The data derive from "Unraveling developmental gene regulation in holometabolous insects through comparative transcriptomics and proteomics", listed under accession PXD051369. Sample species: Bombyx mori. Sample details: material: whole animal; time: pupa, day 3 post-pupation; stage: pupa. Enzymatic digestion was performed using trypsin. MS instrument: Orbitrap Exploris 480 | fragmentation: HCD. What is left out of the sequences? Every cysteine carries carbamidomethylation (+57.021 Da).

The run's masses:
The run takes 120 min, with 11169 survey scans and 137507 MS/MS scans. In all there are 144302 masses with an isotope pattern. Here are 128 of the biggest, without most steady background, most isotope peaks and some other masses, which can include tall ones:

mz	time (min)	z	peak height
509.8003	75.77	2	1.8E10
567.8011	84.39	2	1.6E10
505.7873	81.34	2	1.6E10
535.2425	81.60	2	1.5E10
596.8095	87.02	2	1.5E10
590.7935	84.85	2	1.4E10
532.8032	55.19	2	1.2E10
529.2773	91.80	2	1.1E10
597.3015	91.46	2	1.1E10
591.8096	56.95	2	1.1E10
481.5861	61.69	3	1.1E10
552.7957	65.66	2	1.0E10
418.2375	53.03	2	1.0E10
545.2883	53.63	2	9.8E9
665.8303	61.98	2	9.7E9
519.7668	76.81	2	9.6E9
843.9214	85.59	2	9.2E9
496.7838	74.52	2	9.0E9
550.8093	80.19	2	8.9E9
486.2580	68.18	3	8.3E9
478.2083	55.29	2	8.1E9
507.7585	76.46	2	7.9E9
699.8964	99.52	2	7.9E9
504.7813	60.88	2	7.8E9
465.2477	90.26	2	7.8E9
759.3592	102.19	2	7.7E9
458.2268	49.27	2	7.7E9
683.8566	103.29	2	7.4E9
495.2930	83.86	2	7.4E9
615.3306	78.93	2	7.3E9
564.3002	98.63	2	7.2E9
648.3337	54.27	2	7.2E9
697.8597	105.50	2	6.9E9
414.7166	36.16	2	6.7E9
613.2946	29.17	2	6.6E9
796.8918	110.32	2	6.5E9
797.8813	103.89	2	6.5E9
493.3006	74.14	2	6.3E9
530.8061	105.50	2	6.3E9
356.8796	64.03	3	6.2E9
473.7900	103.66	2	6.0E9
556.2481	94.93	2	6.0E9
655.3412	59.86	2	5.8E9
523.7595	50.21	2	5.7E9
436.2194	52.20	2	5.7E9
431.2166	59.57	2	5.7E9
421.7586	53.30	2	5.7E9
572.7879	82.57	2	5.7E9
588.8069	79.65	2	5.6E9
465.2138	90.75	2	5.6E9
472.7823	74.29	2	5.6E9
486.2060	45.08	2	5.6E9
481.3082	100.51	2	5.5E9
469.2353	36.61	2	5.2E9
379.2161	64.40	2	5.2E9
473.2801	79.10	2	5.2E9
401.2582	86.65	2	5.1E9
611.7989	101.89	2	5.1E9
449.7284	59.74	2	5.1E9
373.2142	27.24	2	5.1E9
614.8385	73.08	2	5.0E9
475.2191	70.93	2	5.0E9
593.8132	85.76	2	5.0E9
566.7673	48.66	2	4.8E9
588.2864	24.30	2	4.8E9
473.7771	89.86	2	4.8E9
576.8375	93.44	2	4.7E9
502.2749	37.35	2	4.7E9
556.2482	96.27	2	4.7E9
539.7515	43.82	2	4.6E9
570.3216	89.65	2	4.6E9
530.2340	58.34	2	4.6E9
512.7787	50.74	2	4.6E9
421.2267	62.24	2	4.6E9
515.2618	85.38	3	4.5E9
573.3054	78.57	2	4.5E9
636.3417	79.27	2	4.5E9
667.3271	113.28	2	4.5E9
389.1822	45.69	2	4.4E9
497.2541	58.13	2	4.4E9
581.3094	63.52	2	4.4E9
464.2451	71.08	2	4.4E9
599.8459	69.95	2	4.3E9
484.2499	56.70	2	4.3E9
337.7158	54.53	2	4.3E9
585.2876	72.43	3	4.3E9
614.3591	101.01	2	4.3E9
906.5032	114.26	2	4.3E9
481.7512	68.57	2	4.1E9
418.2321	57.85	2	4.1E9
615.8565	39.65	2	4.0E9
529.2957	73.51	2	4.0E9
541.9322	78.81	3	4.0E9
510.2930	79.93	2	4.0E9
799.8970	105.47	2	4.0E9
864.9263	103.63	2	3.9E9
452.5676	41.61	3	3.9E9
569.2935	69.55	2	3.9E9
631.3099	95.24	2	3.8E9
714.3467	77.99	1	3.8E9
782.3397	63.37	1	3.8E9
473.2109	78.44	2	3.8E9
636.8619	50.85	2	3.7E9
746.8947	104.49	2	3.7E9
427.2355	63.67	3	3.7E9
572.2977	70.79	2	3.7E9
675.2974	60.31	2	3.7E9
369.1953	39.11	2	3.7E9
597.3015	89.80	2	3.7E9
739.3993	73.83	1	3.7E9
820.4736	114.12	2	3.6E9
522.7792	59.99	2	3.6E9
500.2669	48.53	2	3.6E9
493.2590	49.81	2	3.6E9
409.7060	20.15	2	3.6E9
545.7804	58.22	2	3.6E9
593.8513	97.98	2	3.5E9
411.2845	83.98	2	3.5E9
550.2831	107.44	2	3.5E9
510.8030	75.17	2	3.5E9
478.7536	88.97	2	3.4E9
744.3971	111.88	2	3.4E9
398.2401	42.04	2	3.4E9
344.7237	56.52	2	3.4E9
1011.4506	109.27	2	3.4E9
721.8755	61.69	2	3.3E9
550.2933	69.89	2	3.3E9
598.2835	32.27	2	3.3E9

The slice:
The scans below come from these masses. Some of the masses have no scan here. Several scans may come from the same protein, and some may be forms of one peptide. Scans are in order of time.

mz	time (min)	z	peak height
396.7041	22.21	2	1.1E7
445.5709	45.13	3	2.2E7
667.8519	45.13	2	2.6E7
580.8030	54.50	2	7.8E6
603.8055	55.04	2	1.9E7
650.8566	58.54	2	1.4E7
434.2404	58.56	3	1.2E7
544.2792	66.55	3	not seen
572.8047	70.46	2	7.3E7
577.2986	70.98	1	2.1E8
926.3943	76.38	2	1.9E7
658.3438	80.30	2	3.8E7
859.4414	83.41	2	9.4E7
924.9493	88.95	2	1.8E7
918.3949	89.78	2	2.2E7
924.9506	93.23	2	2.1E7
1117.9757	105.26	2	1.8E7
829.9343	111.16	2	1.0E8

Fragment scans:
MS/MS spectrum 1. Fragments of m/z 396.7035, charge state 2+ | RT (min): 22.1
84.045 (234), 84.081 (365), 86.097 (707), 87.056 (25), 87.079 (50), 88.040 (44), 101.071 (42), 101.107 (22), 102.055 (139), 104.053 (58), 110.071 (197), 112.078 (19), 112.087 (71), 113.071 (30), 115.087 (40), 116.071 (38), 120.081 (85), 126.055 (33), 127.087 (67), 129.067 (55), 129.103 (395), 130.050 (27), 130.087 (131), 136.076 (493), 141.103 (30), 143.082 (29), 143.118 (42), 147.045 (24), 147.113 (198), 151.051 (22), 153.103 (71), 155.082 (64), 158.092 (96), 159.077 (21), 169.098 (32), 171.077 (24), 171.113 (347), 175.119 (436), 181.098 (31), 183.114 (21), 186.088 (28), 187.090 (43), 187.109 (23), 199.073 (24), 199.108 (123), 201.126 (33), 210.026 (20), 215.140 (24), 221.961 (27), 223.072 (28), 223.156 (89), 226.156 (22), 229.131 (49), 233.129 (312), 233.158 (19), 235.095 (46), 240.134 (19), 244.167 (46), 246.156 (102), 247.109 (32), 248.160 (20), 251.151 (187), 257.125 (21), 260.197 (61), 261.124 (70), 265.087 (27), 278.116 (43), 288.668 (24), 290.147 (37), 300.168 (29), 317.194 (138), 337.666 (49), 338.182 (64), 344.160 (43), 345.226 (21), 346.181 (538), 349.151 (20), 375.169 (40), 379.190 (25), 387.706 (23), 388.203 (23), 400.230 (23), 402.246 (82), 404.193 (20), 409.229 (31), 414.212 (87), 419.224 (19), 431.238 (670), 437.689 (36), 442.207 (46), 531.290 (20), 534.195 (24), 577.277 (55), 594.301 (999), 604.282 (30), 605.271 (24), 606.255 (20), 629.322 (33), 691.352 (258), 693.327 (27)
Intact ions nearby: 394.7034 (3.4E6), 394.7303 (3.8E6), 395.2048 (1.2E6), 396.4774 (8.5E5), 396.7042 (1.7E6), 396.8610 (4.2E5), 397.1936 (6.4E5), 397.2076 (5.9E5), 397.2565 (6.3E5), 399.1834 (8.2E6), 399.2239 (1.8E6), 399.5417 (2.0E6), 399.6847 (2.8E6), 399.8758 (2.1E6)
Assigned peaks: immonium N at 87.056, immonium R-NH3 at 112.087, internal AA-CO at 115.087, immonium Y at 136.076, internal AA at 143.082, y1-NH3 at 158.092, a2 at 171.113, y1 at 175.119, b2-H2O at 181.098, internal NA at 186.088, b2 at 199.108, y2-NH3 at 229.131, internal PY-CO at 233.129, y2 at 246.156, internal NAA at 257.125, internal PY at 261.124, internal YN at 278.116, y3-NH3 at 300.168, y3 at 317.194, y6-NH3(2+) at 337.666, b3-H2O at 344.160, y6(2+) at 346.181, internal YNA at 349.151, internal PYN at 375.169, y4-NH3 at 414.212, y4 at 431.238, y5-NH3 at 577.277, y5 at 594.301, y6 at 691.352
Sequence: TPYNAAR
Estimated probability: 99%
Source protein: Multiple inositol polyphosphate phosphatase 1 (A0A8R2AR02)

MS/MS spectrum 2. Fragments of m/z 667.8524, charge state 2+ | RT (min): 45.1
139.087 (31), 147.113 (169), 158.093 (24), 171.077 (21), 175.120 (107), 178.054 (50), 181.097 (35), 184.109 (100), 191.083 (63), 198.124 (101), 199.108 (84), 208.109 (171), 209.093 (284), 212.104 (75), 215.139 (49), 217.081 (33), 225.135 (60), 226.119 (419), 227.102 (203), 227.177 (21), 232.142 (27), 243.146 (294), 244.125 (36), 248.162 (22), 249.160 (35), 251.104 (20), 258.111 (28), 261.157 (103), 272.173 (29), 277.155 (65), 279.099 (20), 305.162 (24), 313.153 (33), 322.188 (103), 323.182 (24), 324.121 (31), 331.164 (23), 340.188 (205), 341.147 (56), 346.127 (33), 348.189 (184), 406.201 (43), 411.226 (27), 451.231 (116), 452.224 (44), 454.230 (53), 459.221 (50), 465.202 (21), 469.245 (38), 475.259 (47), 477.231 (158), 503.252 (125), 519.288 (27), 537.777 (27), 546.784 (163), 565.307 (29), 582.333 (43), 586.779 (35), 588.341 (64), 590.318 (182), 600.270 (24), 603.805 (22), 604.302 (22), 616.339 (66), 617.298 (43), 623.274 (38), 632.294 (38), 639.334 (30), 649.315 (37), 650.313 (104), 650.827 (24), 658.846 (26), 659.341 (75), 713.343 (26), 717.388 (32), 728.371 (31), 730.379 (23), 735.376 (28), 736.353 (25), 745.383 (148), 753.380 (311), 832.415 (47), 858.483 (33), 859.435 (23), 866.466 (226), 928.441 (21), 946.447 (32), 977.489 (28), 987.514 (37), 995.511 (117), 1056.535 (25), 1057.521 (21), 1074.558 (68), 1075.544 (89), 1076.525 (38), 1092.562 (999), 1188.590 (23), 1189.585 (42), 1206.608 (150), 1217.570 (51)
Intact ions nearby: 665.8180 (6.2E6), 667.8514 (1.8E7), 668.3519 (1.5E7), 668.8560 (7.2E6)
Assigned peaks: y1 at 147.113, internal NP-CO at 184.109, internal PE-CO at 199.108, internal PE-H2O at 209.093, internal NP at 212.104, internal ES at 217.081, b2-H2O at 225.135, b2-NH3 at 226.119, internal PE at 227.102, b2 at 243.146, internal IY-CO at 249.160, y2 at 261.157, internal IY at 277.155, b3-H2O at 322.188, y3-NH3 at 331.164, internal PEI at 340.188, internal NPE at 341.147, y3 at 348.189, internal EIY at 406.201, b4-H2O at 451.231, internal NPEI at 454.230, y4-H2O at 459.221, b4 at 469.245, y4 at 477.231, internal PEIY at 503.252, b9(2+) at 537.777, y9(2+) at 546.784, b5-NH3 at 565.307, b5 at 582.333, y5 at 590.318, y10(2+) at 603.805, y10(2+) iso1 at 604.302, internal PEIYL at 616.339, prec-H2O(2+) at 658.846, prec-NH3(2+) at 659.341, b6-NH3 at 728.371, y6-H2O at 735.376, y6-NH3 at 736.353, b6 at 745.383, y6 at 753.380, b7 at 858.483, y7 at 866.466, y8-H2O at 977.489, b8 at 987.514, y8 at 995.511, b9-H2O at 1056.535, b9-NH3 at 1057.521, b9 at 1074.558, y9-NH3 at 1075.544, y9 at 1092.562, b10 at 1188.590, y10-NH3 at 1189.585, y10 at 1206.608
Sequence: KNPEIYLESNK
Estimated probability: 99%
Source protein: Multiple inositol polyphosphate phosphatase 1 (A0A8R2AR02)

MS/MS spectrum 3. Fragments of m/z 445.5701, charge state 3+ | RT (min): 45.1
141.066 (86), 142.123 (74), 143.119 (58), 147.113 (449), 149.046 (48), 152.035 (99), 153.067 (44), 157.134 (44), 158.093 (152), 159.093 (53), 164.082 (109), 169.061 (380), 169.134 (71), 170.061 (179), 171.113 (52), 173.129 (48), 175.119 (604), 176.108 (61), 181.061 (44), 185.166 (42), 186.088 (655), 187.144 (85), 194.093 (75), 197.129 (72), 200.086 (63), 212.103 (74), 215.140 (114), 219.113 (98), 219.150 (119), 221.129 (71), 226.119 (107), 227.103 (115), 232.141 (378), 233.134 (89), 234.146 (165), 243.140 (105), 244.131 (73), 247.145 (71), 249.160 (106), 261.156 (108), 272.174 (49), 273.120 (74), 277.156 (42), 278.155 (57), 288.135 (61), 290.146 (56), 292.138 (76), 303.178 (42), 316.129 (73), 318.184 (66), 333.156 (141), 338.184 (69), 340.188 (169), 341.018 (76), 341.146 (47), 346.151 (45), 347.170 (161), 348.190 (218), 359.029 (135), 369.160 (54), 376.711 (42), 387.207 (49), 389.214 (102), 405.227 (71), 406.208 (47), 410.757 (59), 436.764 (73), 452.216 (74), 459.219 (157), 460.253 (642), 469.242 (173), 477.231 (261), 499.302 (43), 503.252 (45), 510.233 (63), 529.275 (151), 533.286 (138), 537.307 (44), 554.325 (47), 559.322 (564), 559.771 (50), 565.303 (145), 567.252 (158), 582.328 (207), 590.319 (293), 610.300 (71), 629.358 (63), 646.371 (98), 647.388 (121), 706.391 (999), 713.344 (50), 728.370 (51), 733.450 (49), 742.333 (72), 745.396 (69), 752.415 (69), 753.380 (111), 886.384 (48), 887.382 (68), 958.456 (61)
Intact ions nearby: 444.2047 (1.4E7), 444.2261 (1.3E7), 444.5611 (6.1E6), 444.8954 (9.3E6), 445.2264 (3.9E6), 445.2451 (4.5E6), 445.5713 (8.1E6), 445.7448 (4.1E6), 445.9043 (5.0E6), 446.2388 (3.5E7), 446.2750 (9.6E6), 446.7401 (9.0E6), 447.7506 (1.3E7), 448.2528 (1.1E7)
The same neutral mass as scan 2, at another charge and at about the same time. Recurring here: scan 2's b5, b6, y1, y2, y3, y4, y5 and y6.
Assigned peaks: y1 at 147.113, b2-NH3 at 226.119, y2-NH3 at 244.131, y2 at 261.156, y3 at 348.190, b4-NH3 at 452.216, y4-H2O at 459.219, b4 at 469.242, y4 at 477.231, b5-NH3 at 565.303, b5 at 582.328, y5 at 590.319, b6-NH3 at 728.370, b6 at 745.396, y6 at 753.380
Sequence: KNPEIYLESNK
Estimated probability: 99%
Source protein: Multiple inositol polyphosphate phosphatase 1 (A0A8R2AR02)

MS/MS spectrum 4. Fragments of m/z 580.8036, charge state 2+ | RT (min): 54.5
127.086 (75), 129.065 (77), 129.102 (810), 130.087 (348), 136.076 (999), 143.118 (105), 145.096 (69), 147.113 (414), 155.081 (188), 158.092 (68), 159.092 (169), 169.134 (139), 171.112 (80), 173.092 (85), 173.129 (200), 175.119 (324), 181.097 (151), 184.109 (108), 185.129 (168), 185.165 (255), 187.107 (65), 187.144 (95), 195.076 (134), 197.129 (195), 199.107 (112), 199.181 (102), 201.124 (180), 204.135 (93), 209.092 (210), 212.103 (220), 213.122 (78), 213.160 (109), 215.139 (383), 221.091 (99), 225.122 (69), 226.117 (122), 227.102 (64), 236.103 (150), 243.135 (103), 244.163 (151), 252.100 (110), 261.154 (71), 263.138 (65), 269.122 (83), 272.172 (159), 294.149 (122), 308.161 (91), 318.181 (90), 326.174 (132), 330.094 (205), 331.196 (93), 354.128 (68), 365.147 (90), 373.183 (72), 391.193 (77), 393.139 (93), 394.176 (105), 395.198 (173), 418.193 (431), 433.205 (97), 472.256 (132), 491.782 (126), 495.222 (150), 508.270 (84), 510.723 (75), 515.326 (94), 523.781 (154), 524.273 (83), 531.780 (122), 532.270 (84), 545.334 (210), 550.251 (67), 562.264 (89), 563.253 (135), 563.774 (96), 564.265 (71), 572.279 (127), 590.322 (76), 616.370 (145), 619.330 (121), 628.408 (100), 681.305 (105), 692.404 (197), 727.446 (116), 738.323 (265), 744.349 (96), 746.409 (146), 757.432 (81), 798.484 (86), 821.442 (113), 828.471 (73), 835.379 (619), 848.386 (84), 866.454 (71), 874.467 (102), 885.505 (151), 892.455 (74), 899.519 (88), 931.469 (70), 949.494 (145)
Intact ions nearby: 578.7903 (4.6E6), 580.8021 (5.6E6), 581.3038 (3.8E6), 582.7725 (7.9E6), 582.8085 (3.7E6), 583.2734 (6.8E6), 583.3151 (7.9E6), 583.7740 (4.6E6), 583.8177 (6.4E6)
Assigned peaks: y1-H2O at 129.102, y1-NH3 at 130.087, y1 at 147.113, a2 at 184.109, b2-NH3 at 195.076, b2 at 212.103, b3-NH3 at 252.100, b3 at 269.122, y2 at 294.149, y3-CH4SO at 331.196, y3 at 395.198, y10-CH4SO(2+) at 491.782, y4 at 508.270, y10(2+) at 523.781, prec-NH3(2+) at 572.279, y6 at 692.404, y7 at 821.442, y8-H2O at 874.467, y9-CH4SO at 885.505, y9 at 949.494
Sequence: NPGAELALTM[+15.9949]K
Estimated probability: 99%
Source protein: Multiple inositol polyphosphate phosphatase 1 (A0A8R2AR02)
Probable co-eluting peptide: EPVPGWTCSK (2+, m/z 580.77): b2 at 227.102, b3 at 326.174, y3 at 394.176, y4 at 495.222, y5 at 681.305, y6 at 738.323, y7 at 835.379

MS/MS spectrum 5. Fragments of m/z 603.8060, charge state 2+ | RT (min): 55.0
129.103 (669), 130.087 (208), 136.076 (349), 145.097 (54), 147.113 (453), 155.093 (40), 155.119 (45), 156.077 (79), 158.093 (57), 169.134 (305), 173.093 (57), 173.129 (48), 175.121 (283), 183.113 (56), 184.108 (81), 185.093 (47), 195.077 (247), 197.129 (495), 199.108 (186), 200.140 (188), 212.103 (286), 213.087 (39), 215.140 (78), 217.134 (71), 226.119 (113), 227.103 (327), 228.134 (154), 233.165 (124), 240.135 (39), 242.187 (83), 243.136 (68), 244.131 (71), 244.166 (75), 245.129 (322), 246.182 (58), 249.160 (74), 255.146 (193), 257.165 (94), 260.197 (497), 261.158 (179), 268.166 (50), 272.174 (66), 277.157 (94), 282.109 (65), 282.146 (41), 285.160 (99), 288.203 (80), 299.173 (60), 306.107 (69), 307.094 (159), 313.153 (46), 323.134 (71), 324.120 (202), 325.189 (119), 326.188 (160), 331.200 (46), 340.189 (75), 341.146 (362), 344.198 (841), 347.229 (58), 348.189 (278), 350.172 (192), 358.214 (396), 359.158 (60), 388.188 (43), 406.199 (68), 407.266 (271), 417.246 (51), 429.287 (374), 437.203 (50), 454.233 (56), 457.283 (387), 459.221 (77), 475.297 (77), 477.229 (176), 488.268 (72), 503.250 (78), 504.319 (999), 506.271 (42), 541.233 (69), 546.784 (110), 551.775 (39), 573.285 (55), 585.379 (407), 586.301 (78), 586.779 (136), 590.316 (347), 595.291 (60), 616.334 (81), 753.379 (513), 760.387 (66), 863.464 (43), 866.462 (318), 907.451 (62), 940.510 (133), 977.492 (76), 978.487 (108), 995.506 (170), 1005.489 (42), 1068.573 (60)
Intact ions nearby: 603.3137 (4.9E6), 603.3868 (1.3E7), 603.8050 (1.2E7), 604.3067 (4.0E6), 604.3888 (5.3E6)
Compared with scan 3, the neutral mass is about 128.09 Da lighter. Recurring here: that scan's y1, y2, y3, y4, y5 and y6. Moved by the same mass: that scan's b4 to 341.146 (b3 here), b5 to 454.233 (b4 here).
Assigned peaks: y1-H2O at 129.103, y1-NH3 at 130.087, immonium Y at 136.076, y1 at 147.113, a2 at 184.108, b2-NH3 at 195.077, b2 at 212.103, y2-NH3 at 244.131, y2 at 261.158, a3 at 313.153, b3-H2O at 323.134, b3-NH3 at 324.120, internal PEI at 340.189, b3 at 341.146, y3 at 348.189, internal EIY-H2O at 388.188, internal EIY at 406.199, b4-NH3 at 437.203, b4 at 454.233, y4-H2O at 459.221, y4 at 477.229, internal PEIY at 503.250, y9(2+) at 546.784, y5-NH3 at 573.285, y5 at 590.316, prec-NH3(2+) at 595.291, internal PEIYL at 616.334, y6 at 753.379, y7 at 866.462, y8-H2O at 977.492, y8-NH3 at 978.487, y8 at 995.506
Sequence: NPEIYLESNK
Estimated probability: 99%
Source protein: Multiple inositol polyphosphate phosphatase 1 (A0A8R2AR02)

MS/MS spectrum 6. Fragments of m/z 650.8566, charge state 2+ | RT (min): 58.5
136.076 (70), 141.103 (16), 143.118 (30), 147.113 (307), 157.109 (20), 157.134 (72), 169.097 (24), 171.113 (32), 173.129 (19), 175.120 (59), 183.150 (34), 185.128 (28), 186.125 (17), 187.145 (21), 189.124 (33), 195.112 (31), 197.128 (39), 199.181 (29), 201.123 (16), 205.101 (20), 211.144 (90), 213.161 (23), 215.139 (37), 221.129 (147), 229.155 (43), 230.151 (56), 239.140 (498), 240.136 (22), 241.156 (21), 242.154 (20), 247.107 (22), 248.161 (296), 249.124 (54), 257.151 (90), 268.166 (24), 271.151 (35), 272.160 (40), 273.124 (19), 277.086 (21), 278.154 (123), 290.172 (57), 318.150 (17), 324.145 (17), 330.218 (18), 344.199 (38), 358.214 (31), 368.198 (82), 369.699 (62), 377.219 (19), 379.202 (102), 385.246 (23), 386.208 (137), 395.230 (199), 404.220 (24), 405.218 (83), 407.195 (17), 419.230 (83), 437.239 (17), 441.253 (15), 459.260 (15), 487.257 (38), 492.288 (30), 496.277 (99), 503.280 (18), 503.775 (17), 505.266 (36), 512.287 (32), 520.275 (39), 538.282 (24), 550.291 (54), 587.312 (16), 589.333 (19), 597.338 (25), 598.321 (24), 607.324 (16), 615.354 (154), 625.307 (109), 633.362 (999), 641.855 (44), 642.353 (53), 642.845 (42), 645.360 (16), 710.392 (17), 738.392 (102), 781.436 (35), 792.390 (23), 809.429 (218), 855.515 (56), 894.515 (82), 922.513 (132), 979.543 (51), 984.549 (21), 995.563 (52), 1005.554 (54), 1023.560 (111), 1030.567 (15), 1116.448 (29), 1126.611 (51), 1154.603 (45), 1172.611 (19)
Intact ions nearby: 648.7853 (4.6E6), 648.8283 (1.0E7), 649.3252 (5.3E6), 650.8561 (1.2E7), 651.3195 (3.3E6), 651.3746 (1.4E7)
Assigned peaks: y1 at 147.113, b2 at 271.151, y2 at 278.154, b7(2+) at 369.699, y3 at 379.202, b8(2+) at 405.218, y4 at 492.288, b10-H2O(2+) at 503.280, b10-NH3(2+) at 503.775, b10(2+) at 512.287, b6 at 625.307, prec-H2O(2+) at 641.855, prec-H2O(2+) iso1 at 642.353, a7 at 710.392, b7 at 738.392, a8 at 781.436, b8 at 809.429, a9 at 894.515, b9 at 922.513, a10 at 995.563, b10-H2O at 1005.554, b10 at 1023.560, y10 at 1030.567, a11 at 1126.611, b11 at 1154.603
Sequence: RNPGAELALTMK
Estimated probability: 99%
Source protein: Multiple inositol polyphosphate phosphatase 1 (A0A8R2AR02)

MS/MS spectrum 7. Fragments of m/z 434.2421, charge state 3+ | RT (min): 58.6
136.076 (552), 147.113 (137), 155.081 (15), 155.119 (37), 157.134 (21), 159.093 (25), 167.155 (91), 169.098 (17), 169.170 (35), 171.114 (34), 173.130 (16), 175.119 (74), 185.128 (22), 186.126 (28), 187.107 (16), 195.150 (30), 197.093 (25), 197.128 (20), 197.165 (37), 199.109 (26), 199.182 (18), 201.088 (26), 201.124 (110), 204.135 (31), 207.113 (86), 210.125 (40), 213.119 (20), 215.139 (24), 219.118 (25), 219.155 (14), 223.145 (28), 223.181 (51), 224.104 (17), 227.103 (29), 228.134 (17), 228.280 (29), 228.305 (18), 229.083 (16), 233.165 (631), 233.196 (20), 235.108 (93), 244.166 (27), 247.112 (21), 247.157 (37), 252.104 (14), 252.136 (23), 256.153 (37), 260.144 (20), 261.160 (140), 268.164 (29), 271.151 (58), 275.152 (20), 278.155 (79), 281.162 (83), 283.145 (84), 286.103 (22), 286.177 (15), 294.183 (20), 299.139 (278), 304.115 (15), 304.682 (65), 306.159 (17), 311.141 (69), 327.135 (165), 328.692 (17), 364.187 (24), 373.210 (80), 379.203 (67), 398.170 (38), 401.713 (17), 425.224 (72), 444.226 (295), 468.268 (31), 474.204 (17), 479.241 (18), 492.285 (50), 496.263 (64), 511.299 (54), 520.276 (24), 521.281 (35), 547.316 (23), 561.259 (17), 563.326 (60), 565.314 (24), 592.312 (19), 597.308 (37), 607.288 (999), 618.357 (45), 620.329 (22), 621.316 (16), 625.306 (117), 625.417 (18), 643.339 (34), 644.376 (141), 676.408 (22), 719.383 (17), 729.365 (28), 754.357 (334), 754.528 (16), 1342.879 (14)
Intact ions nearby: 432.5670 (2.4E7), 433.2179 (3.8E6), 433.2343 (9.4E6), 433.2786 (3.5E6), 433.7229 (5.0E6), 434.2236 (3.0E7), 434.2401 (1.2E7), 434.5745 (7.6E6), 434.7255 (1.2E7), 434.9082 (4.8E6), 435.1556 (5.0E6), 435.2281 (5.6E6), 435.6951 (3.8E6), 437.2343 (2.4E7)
The same neutral mass as scan 6, at another charge and at about the same time. Recurring here: that scan's b2, b6, y1, y2, y3 and y4.
Assigned peaks: y1 at 147.113, b4(2+) at 213.119, y2-H2O at 260.144, internal ALT-H2O at 268.164, b2 at 271.151, y2 at 278.155, internal ALT at 286.177, y3 at 379.203, b4 at 425.224, a5 at 468.268, b5-NH3 at 479.241, y4 at 492.285, b5 at 496.263, y5 at 563.326, a6 at 597.308, b6-H2O at 607.288, b6 at 625.306, y6 at 676.408
Sequence: RNPGAELALTMK
Estimated probability: 99%
Source protein: Multiple inositol polyphosphate phosphatase 1 (A0A8R2AR02)

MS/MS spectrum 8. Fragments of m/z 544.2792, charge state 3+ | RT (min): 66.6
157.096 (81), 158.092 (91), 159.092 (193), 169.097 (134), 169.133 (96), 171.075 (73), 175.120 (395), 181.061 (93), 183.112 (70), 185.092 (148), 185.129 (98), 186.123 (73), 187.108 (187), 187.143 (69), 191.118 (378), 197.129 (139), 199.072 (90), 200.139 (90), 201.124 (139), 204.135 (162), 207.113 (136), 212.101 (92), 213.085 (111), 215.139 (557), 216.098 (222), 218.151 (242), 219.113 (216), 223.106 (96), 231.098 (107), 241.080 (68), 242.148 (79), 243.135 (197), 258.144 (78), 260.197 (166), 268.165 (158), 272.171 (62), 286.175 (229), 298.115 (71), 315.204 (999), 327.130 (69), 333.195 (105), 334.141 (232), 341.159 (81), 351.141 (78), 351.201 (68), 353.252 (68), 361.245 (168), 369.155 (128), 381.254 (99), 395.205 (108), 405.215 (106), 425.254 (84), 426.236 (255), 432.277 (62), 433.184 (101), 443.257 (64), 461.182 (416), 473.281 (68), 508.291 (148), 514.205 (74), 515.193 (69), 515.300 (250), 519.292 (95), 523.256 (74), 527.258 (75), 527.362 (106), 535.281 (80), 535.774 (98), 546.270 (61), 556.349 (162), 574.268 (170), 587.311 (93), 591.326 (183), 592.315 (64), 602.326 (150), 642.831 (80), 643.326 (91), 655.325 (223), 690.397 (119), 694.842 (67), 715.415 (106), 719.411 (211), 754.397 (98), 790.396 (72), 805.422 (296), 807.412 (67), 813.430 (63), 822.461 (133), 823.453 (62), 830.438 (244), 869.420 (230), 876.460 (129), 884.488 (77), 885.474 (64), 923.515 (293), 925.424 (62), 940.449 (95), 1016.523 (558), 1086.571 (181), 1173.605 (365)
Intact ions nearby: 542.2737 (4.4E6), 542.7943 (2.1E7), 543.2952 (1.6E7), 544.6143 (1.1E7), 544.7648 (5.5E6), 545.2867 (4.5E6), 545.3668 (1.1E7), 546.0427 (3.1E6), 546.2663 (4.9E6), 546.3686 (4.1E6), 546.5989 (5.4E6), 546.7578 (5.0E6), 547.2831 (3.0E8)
Assigned peaks: y2-H2O at 186.123, y2-NH3 at 187.108, y2 at 204.135, a2 at 215.139, b2 at 243.135, y3 at 351.201, y4-NH3 at 405.215, y5 at 519.292, y9-NH3(2+) at 535.281, y10(2+) at 587.311, y11-NH3(2+) at 642.831, y12(2+) at 694.842, y7-NH3 at 805.422, y7 at 822.461, y8 at 923.515, y9 at 1086.571, y10 at 1173.605
Sequence: LESQSYTFRPAFGK
Estimated probability: 99%
Source protein: Multiple inositol polyphosphate phosphatase 1 (A0A8R2AR02)

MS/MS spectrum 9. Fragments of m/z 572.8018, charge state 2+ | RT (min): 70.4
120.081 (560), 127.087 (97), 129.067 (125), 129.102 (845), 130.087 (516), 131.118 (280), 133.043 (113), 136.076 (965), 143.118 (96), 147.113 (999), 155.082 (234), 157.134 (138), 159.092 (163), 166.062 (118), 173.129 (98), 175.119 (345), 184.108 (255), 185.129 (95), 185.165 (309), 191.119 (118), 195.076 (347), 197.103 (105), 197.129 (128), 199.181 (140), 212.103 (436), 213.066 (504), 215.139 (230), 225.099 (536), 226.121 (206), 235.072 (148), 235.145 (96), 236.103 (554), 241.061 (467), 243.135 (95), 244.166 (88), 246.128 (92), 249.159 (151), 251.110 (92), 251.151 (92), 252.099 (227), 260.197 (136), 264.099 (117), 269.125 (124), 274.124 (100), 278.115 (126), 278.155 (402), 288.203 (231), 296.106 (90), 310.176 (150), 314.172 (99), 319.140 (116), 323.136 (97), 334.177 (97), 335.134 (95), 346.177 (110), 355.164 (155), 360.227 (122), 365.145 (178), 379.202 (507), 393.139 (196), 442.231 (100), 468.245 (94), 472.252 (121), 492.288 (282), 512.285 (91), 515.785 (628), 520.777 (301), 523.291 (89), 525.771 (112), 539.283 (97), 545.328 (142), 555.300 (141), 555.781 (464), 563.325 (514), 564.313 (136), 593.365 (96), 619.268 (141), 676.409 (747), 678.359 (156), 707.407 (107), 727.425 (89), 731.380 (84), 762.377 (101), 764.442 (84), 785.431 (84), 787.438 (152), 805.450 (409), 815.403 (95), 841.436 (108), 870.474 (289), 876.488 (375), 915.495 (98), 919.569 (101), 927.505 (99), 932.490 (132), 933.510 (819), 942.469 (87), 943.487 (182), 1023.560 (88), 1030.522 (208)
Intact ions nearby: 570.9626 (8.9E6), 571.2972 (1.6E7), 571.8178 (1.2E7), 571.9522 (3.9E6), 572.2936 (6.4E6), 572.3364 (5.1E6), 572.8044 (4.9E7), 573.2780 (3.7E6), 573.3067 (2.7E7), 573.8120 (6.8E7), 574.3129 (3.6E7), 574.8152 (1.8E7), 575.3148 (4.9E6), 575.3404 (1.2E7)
Relative to scan 4, the neutral mass is about 16.00 Da lighter. Recurring here: that scan's b2, b3 and y1. Moved by the same mass, divided by the ion's charge: scan 4's y3 to 379.202, y6 to 676.409, y7 to 805.450, y9 to 933.510, y10(2+) to 515.785.
Assigned peaks: y1-H2O at 129.102, y1-NH3 at 130.087, y1 at 147.113, a2 at 184.108, b2-NH3 at 195.076, b2 at 212.103, internal PGA at 226.121, b3-NH3 at 252.099, b3 at 269.125, y2 at 278.155, internal AEL at 314.172, b4-NH3 at 323.136, internal PGAE at 355.164, y3 at 379.202, internal PGAEL at 468.245, y4 at 492.288, y10(2+) at 515.785, internal PGAELA at 539.283, y5 at 563.325, y6 at 676.409, y7-H2O at 787.438, y7 at 805.450, y8 at 876.488, y9-H2O at 915.495, y9 at 933.510
Sequence: NPGAELALTMK
Estimated probability: 90%
Source protein: Multiple inositol polyphosphate phosphatase 1 (A0A8R2AR02)

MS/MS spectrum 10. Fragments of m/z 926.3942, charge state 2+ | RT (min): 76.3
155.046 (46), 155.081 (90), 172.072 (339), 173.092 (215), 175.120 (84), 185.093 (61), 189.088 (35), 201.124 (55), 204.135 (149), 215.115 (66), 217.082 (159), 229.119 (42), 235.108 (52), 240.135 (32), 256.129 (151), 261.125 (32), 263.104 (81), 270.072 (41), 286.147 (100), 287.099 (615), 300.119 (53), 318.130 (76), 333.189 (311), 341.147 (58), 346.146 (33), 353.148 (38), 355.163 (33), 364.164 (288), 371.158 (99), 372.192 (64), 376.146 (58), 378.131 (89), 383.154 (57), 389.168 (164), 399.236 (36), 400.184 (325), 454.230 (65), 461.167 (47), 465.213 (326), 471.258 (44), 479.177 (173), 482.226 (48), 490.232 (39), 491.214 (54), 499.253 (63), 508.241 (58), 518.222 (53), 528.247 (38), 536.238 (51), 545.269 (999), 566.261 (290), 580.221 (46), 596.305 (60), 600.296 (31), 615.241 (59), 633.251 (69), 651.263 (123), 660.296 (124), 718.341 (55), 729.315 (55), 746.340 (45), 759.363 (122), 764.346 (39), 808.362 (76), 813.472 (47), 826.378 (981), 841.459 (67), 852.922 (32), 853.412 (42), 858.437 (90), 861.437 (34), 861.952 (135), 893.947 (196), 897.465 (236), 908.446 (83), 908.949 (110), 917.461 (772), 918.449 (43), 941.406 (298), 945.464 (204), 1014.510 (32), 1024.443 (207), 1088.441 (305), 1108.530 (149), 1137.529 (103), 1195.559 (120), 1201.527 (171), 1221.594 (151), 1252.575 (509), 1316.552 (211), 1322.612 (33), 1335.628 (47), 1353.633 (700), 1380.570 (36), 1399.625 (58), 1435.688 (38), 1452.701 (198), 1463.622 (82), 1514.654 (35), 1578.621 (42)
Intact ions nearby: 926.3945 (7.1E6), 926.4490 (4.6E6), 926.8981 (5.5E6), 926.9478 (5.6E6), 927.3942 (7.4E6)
Assigned peaks: b2-H2O at 155.081, b2 at 173.092, y2 at 204.135, b3-H2O at 256.129, internal TTD-H2O at 300.119, internal TTD at 318.130, y3 at 364.164, b4-H2O at 371.158, internal DFD at 378.131, b4 at 389.168, y4 at 465.213, internal TDFD at 479.177, internal DFDI at 491.214, a5 at 508.241, b5-H2O at 518.222, b5 at 536.238, y5 at 566.261, b6-H2O at 633.251, b6 at 651.263, b7-H2O at 746.340, b7 at 764.346, y7-H2O at 808.362, y7 at 826.378, y8 at 941.406, y9-CH4SO at 1024.443, y9 at 1088.441, y10-CH4SO at 1137.529, y10 at 1201.527, y11 at 1316.552, y12-CH4SO at 1399.625, y12 at 1463.622, y13-CH4SO at 1514.654
Sequence: ATTDFDIM[+15.9949]DPYTTCGK
Estimated probability: 99%
Source protein: Multiple inositol polyphosphate phosphatase 1 (A0A8R2AR02)
Probable co-eluting peptide: NGDLVTGSYSVVDPDGTR (2+, m/z 926.44): b2 at 172.072, y1 at 175.120, b3 at 287.099, y3 at 333.189, b4 at 400.184, b5 at 499.253, y5 at 545.269, b6 at 600.296, y6 at 660.296, y7 at 759.363, y8 at 858.437, y9 at 945.464, y10 at 1108.530, y11 at 1195.559, y12 at 1252.575, y13 at 1353.633, y14 at 1452.701

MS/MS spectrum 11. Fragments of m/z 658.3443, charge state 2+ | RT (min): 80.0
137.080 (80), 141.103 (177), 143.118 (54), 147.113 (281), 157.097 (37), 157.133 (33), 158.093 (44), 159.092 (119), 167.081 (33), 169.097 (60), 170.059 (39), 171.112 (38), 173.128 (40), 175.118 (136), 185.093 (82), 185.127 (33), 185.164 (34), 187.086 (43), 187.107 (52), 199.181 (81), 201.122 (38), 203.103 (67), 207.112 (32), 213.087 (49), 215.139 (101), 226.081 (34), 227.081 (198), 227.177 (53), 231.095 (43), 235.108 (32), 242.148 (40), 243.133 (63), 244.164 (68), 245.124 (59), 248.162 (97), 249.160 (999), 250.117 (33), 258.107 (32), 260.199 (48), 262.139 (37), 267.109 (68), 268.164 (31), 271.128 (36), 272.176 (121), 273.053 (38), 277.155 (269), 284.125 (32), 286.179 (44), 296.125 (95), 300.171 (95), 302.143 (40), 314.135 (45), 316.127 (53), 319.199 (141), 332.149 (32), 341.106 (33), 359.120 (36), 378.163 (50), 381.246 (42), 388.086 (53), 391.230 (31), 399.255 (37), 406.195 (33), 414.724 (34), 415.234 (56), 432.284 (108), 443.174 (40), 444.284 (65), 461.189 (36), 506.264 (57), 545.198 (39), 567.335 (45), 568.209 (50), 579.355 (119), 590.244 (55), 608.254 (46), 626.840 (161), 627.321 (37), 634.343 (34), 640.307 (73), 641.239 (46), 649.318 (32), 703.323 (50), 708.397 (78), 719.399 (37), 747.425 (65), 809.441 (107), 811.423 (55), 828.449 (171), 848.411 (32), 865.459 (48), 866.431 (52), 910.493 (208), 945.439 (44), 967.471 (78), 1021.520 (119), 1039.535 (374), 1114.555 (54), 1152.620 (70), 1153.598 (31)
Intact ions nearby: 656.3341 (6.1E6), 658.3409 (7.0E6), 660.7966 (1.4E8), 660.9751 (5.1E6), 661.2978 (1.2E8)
Assigned peaks: y1 at 147.113, y2 at 248.162, a2 at 249.160, b2 at 277.155, internal LAT at 286.179, internal ETT-H2O at 314.135, y3 at 319.199, internal ETT at 332.149, b3 at 406.195, y4 at 432.284, internal ETTE at 461.189, y5 at 579.355, y6 at 708.397, y7 at 809.441, y8 at 910.493, y9-H2O at 1021.520, y9 at 1039.535, y10 at 1152.620
Sequence: YLETTEFLATK
Estimated probability: 99%
Source protein: Multiple inositol polyphosphate phosphatase 1 (A0A8R2AR02)

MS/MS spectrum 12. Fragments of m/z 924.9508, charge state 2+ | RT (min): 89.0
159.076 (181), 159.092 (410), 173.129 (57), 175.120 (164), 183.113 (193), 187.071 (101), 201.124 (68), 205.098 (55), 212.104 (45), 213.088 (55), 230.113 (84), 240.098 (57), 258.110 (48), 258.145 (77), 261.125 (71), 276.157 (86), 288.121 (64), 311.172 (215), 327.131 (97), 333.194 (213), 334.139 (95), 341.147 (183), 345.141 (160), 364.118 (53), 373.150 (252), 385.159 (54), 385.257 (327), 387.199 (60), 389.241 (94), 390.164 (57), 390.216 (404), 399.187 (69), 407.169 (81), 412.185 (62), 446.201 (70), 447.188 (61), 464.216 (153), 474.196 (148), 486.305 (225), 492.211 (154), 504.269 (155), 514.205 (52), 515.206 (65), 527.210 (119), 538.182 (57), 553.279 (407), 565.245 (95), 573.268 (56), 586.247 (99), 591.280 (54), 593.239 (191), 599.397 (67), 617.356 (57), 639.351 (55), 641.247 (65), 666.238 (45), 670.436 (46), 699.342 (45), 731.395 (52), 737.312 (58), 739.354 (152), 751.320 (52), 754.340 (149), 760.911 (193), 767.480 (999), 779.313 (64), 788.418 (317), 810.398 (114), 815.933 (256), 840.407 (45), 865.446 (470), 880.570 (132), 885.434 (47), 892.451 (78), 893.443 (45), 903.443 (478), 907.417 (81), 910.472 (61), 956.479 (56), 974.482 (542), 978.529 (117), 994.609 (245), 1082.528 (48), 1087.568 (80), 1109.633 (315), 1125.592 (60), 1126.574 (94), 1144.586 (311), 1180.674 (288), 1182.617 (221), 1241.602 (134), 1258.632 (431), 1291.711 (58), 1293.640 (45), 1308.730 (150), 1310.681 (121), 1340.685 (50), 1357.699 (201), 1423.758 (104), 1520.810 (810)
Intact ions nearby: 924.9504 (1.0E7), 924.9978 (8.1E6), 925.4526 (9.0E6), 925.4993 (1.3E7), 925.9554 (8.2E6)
Assigned peaks: b2 at 159.076, internal AEG-H2O at 240.098, internal AEG at 258.110, y2-H2O at 258.145, y2 at 276.157, b3 at 288.121, b4-H2O at 327.131, internal EGF at 334.139, b4 at 345.141, y3 at 389.241, a5 at 464.216, b5-H2O at 474.196, b5 at 492.211, y4 at 504.269, b6-H2O at 573.268, b6 at 591.280, y5 at 617.356, y6 at 731.395, y7 at 788.418, y8-H2O at 885.434, y8 at 903.443, y9-H2O at 956.479, y9 at 974.482, y10 at 1087.568, y11-H2O at 1126.574, y11 at 1144.586, y12-NH3 at 1241.602, y12 at 1258.632, y13-NH3 at 1340.685, y13 at 1357.699
Sequence: SAEGFVNGLAN[+0.9840]GNLDIEK
Estimated probability: 99%
Source protein: Multiple inositol polyphosphate phosphatase 1 (A0A8R2AR02)

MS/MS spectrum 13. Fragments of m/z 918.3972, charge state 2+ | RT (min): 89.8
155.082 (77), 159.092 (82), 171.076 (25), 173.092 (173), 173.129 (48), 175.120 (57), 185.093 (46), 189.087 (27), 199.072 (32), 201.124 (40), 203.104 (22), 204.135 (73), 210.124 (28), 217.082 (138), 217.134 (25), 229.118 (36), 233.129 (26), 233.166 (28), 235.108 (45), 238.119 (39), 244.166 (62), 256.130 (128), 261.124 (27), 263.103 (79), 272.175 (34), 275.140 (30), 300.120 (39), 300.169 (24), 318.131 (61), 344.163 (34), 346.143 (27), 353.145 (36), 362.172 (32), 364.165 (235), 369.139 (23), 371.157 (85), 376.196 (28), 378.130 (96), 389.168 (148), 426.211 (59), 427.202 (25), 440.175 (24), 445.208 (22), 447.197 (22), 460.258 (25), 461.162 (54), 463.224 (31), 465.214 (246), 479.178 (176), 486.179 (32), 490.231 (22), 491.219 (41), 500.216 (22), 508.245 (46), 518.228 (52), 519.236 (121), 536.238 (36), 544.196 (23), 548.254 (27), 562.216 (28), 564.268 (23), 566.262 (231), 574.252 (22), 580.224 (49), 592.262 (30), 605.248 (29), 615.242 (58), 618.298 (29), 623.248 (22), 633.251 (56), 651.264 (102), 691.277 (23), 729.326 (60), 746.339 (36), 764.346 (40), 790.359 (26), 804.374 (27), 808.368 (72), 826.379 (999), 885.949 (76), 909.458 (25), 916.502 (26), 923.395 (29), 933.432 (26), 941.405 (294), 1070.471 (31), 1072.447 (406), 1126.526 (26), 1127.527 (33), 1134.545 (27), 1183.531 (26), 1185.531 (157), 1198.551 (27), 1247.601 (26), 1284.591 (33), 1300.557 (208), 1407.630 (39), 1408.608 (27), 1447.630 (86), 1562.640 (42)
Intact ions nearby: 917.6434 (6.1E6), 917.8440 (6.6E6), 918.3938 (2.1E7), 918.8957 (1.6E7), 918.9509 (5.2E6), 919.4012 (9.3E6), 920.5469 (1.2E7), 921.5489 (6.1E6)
Against scan 10, this peptide measures about 15.99 Da lighter. The peaks in common include scan 10's b6, b7, y2, y3, y4, y5, y7 and y8. Moved by the same mass: scan 10's y9 to 1072.447, y10 to 1185.531, y11 to 1300.557, y12 to 1447.630.
Assigned peaks: b2-H2O at 155.082, b2 at 173.092, internal TT-H2O at 185.093, internal TD-CO at 189.087, internal TD-H2O at 199.072, internal DI-CO at 201.124, internal TT at 203.104, y2 at 204.135, internal TD at 217.082, internal DI at 229.118, internal PY-CO at 233.129, internal DF-CO at 235.108, b3-H2O at 256.130, internal PY at 261.124, internal DF at 263.103, internal TTD-H2O at 300.120, internal TTD at 318.131, internal PYT-H2O at 344.163, internal PYT at 362.172, y3 at 364.165, b4-H2O at 371.157, internal DFD at 378.130, b4 at 389.168, y4 at 465.214, internal TDFD at 479.178, a5 at 508.245, b5-H2O at 518.228, b5 at 536.238, y5-H2O at 548.254, y5 at 566.262, internal PYTTC at 623.248, b6-H2O at 633.251, b6 at 651.264, y6 at 729.326, b7-H2O at 746.339, b7 at 764.346, y7-H2O at 808.368, y7 at 826.379, y8-H2O at 923.395, y8 at 941.405, y9 at 1072.447, y10 at 1185.531, y11 at 1300.557, y12 at 1447.630
Sequence: ATTDFDIMDPYTTCGK
Estimated probability: 99%
Source protein: Multiple inositol polyphosphate phosphatase 1 (A0A8R2AR02)

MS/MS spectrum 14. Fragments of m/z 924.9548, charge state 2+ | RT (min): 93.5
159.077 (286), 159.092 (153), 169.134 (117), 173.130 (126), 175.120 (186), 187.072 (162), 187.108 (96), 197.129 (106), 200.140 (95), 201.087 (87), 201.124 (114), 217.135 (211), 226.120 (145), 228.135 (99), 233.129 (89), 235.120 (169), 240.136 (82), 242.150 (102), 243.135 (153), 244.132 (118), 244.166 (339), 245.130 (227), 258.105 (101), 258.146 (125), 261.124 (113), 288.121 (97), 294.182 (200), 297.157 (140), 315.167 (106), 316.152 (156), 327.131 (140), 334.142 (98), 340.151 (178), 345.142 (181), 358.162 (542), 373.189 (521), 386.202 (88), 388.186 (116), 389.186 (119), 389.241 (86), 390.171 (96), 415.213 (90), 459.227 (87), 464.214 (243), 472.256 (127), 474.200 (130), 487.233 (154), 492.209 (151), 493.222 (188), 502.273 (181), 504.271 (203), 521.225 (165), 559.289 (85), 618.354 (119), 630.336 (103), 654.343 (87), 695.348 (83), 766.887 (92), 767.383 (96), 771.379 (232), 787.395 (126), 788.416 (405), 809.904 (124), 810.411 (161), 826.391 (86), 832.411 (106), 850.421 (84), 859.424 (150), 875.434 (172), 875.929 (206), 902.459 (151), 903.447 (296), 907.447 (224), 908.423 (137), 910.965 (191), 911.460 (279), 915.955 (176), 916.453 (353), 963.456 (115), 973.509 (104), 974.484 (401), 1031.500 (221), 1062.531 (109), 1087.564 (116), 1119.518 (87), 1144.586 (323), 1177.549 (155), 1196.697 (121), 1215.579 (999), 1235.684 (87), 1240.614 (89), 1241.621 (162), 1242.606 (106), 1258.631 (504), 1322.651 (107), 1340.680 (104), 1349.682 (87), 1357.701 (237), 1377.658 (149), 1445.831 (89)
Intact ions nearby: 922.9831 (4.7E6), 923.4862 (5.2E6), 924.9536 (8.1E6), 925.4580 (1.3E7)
Same precursor as scan 12, but 5 min later. Recurring here: that scan's y4, y7, y8, y9, y10, y11, y12 and y13.
Assigned peaks: b2 at 159.077, internal GLA at 242.150, y2-H2O at 258.146, b3 at 288.121, b4-H2O at 327.131, internal EGF at 334.142, internal DIE-H2O at 340.151, b4 at 345.142, internal DIE at 358.162, y3 at 389.241, a5 at 464.214, b5-H2O at 474.200, b5 at 492.209, y4 at 504.271, y7 at 788.416, b9 at 875.434, y8 at 903.447, prec-H2O(2+) at 915.955, prec-NH3(2+) at 916.453, y9 at 974.484, y10 at 1087.564, y11 at 1144.586, y12-H2O at 1240.614, y12-NH3 at 1241.621, y12 at 1258.631, y13-NH3 at 1340.680, y13 at 1357.701
Sequence: SAEGFVNGLAN[+0.9840]GNLDIEK
Estimated probability: 98%
Source protein: Multiple inositol polyphosphate phosphatase 1 (A0A8R2AR02)

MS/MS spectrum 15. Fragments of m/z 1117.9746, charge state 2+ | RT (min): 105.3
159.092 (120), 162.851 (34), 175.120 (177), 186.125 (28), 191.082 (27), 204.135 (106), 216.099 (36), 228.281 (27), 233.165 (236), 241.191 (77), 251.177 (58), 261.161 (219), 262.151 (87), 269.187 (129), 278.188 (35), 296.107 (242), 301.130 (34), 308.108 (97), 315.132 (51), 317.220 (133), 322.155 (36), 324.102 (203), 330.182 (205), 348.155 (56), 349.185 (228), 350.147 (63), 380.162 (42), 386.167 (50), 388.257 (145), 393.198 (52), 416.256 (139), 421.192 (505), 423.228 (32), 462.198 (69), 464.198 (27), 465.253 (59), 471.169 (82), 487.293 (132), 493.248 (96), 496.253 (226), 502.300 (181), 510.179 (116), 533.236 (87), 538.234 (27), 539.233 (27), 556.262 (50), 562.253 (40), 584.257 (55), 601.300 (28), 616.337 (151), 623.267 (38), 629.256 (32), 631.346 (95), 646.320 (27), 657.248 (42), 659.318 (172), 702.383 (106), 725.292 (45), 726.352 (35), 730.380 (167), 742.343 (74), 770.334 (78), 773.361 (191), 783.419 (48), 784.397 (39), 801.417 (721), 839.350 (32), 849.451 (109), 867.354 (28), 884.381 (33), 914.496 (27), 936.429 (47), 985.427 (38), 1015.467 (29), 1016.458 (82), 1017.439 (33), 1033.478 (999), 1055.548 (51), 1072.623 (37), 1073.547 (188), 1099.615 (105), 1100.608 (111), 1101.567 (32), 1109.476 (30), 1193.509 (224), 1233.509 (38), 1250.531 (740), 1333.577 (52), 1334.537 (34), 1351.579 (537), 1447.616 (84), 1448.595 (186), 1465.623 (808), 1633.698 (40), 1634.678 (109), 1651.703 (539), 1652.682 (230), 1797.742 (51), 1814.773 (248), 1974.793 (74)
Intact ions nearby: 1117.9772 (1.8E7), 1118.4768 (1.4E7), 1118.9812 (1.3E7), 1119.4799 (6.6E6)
Assigned peaks: immonium W at 159.092, y1 at 175.120, internal NT at 216.099, a2 at 233.165, b2 at 261.161, y2 at 262.151, internal CY-CO at 296.107, internal WN at 301.130, internal FC at 308.108, internal CY at 324.102, y3 at 349.185, a3 at 393.198, b3 at 421.192, internal YWN at 464.198, internal FCY at 471.169, y4 at 496.253, internal CYW at 510.179, internal PYNY at 538.234, a4 at 556.262, b4 at 584.257, internal FCYW at 657.248, y5 at 659.318, a5 at 742.343, b5 at 770.334, y6 at 773.361, b6-NH3 at 867.354, b6 at 884.381, y7 at 936.429, b7 at 985.427, y8-H2O at 1015.467, y8-NH3 at 1016.458, y8 at 1033.478, prec-NH3(2+) at 1109.476, y9 at 1193.509, y10-NH3 at 1233.509, y10 at 1250.531, y11-H2O at 1333.577, y11 at 1351.579, y12-H2O at 1447.616, y12-NH3 at 1448.595, y12 at 1465.623, y13-H2O at 1633.698, y13-NH3 at 1634.678, y13 at 1651.703, y14-NH3 at 1797.742, y14 at 1814.773, y15 at 1974.793
Sequence: LFCYWNTGCPYNYFSSR
Estimated probability: 99%
Source protein: Multiple inositol polyphosphate phosphatase 1 (A0A8R2AR02)

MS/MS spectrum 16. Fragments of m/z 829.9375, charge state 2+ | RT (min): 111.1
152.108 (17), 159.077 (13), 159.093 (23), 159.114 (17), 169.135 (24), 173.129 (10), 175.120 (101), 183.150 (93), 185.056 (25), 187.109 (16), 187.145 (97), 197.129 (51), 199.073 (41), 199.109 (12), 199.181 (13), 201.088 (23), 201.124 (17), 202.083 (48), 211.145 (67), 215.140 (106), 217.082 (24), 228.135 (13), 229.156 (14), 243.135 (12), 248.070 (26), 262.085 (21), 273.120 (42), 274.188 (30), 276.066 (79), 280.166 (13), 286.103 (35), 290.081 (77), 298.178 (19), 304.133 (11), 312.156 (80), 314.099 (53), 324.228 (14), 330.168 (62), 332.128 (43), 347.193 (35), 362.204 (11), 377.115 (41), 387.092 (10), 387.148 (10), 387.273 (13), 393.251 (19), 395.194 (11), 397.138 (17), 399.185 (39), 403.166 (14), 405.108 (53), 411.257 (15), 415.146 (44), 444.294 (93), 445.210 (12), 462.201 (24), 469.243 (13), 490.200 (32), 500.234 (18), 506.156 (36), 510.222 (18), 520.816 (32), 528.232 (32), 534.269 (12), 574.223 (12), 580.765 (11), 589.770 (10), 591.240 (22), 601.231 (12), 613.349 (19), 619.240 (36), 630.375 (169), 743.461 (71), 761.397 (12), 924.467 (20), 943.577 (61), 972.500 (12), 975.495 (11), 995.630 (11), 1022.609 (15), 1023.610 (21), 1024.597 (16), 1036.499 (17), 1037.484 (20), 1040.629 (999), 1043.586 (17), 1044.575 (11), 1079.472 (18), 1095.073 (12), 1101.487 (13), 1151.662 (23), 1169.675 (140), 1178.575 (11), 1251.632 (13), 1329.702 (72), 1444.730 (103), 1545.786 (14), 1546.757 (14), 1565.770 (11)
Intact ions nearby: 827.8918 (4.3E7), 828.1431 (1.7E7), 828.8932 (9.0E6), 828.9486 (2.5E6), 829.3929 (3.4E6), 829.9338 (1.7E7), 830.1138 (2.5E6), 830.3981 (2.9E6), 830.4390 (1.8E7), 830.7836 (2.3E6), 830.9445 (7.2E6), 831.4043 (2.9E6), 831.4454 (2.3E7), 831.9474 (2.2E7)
Assigned peaks: immonium W at 159.093, internal IS-CO at 173.129, y1 at 175.120, internal PI-CO at 183.150, a2 at 187.145, b2-H2O at 197.129, internal TD-H2O at 199.073, internal IS at 201.124, internal PI at 211.145, b2 at 215.140, internal TD at 217.082, internal DC-CO at 248.070, internal CE-CO at 262.085, y2 at 274.188, internal DC at 276.066, internal PIS-H2O at 280.166, internal CE at 290.081, internal PIS at 298.178, b3-H2O at 312.156, b3 at 330.168, internal TDC at 377.115, y3 at 387.273, internal DCE at 405.108, y4 at 444.294, a4 at 462.201, b4 at 490.200, internal TDCE at 506.156, y9(2+) at 520.816, b5-H2O at 601.231, y5-NH3 at 613.349, b5 at 619.240, y5 at 630.375, y6 at 743.461, y8 at 943.577, y9-H2O at 1022.609, y9-NH3 at 1023.610, y9 at 1040.629, y10-H2O at 1151.662, y10 at 1169.675, y11 at 1329.702, y12 at 1444.730, y13 at 1545.786
Sequence: LTDCEPISIWGLVR
Estimated probability: 99%
Source protein: Multiple inositol polyphosphate phosphatase 1 (A0A8R2AR02)

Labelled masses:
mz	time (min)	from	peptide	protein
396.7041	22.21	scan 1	TPYNAAR	Multiple inositol polyphosphate phosphatase 1 (A0A8R2AR02)
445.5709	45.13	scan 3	KNPEIYLESNK	Multiple inositol polyphosphate phosphatase 1 (A0A8R2AR02)
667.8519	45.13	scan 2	KNPEIYLESNK	Multiple inositol polyphosphate phosphatase 1 (A0A8R2AR02)
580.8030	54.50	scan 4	NPGAELALTM[+15.9949]K	Multiple inositol polyphosphate phosphatase 1 (A0A8R2AR02)
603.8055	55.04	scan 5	NPEIYLESNK	Multiple inositol polyphosphate phosphatase 1 (A0A8R2AR02)
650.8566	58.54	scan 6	RNPGAELALTMK	Multiple inositol polyphosphate phosphatase 1 (A0A8R2AR02)
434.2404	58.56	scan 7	RNPGAELALTMK	Multiple inositol polyphosphate phosphatase 1 (A0A8R2AR02)
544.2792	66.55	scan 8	LESQSYTFRPAFGK	Multiple inositol polyphosphate phosphatase 1 (A0A8R2AR02)
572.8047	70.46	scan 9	NPGAELALTMK	Multiple inositol polyphosphate phosphatase 1 (A0A8R2AR02)
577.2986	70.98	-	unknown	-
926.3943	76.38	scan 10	ATTDFDIM[+15.9949]DPYTTCGK	Multiple inositol polyphosphate phosphatase 1 (A0A8R2AR02)
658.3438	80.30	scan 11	YLETTEFLATK	Multiple inositol polyphosphate phosphatase 1 (A0A8R2AR02)
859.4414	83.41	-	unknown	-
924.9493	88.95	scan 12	SAEGFVNGLAN[+0.9840]GNLDIEK	Multiple inositol polyphosphate phosphatase 1 (A0A8R2AR02)
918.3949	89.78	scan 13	ATTDFDIMDPYTTCGK	Multiple inositol polyphosphate phosphatase 1 (A0A8R2AR02)
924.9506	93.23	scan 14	SAEGFVNGLAN[+0.9840]GNLDIEK	Multiple inositol polyphosphate phosphatase 1 (A0A8R2AR02)
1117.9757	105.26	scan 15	LFCYWNTGCPYNYFSSR	Multiple inositol polyphosphate phosphatase 1 (A0A8R2AR02)
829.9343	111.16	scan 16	LTDCEPISIWGLVR	Multiple inositol polyphosphate phosphatase 1 (A0A8R2AR02)

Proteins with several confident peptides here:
- Scans 1, 2, 3, 4, 5, 6, 7, 8, 9, 10, 11, 12, 13, 14, 15 and 16: 11 peptides of Multiple inositol polyphosphate phosphatase 1 (A0A8R2AR02). These scans cover residues 20-43, 53-66, 70-81, 151-164, 169-202 and 209-230 of its 436 residues.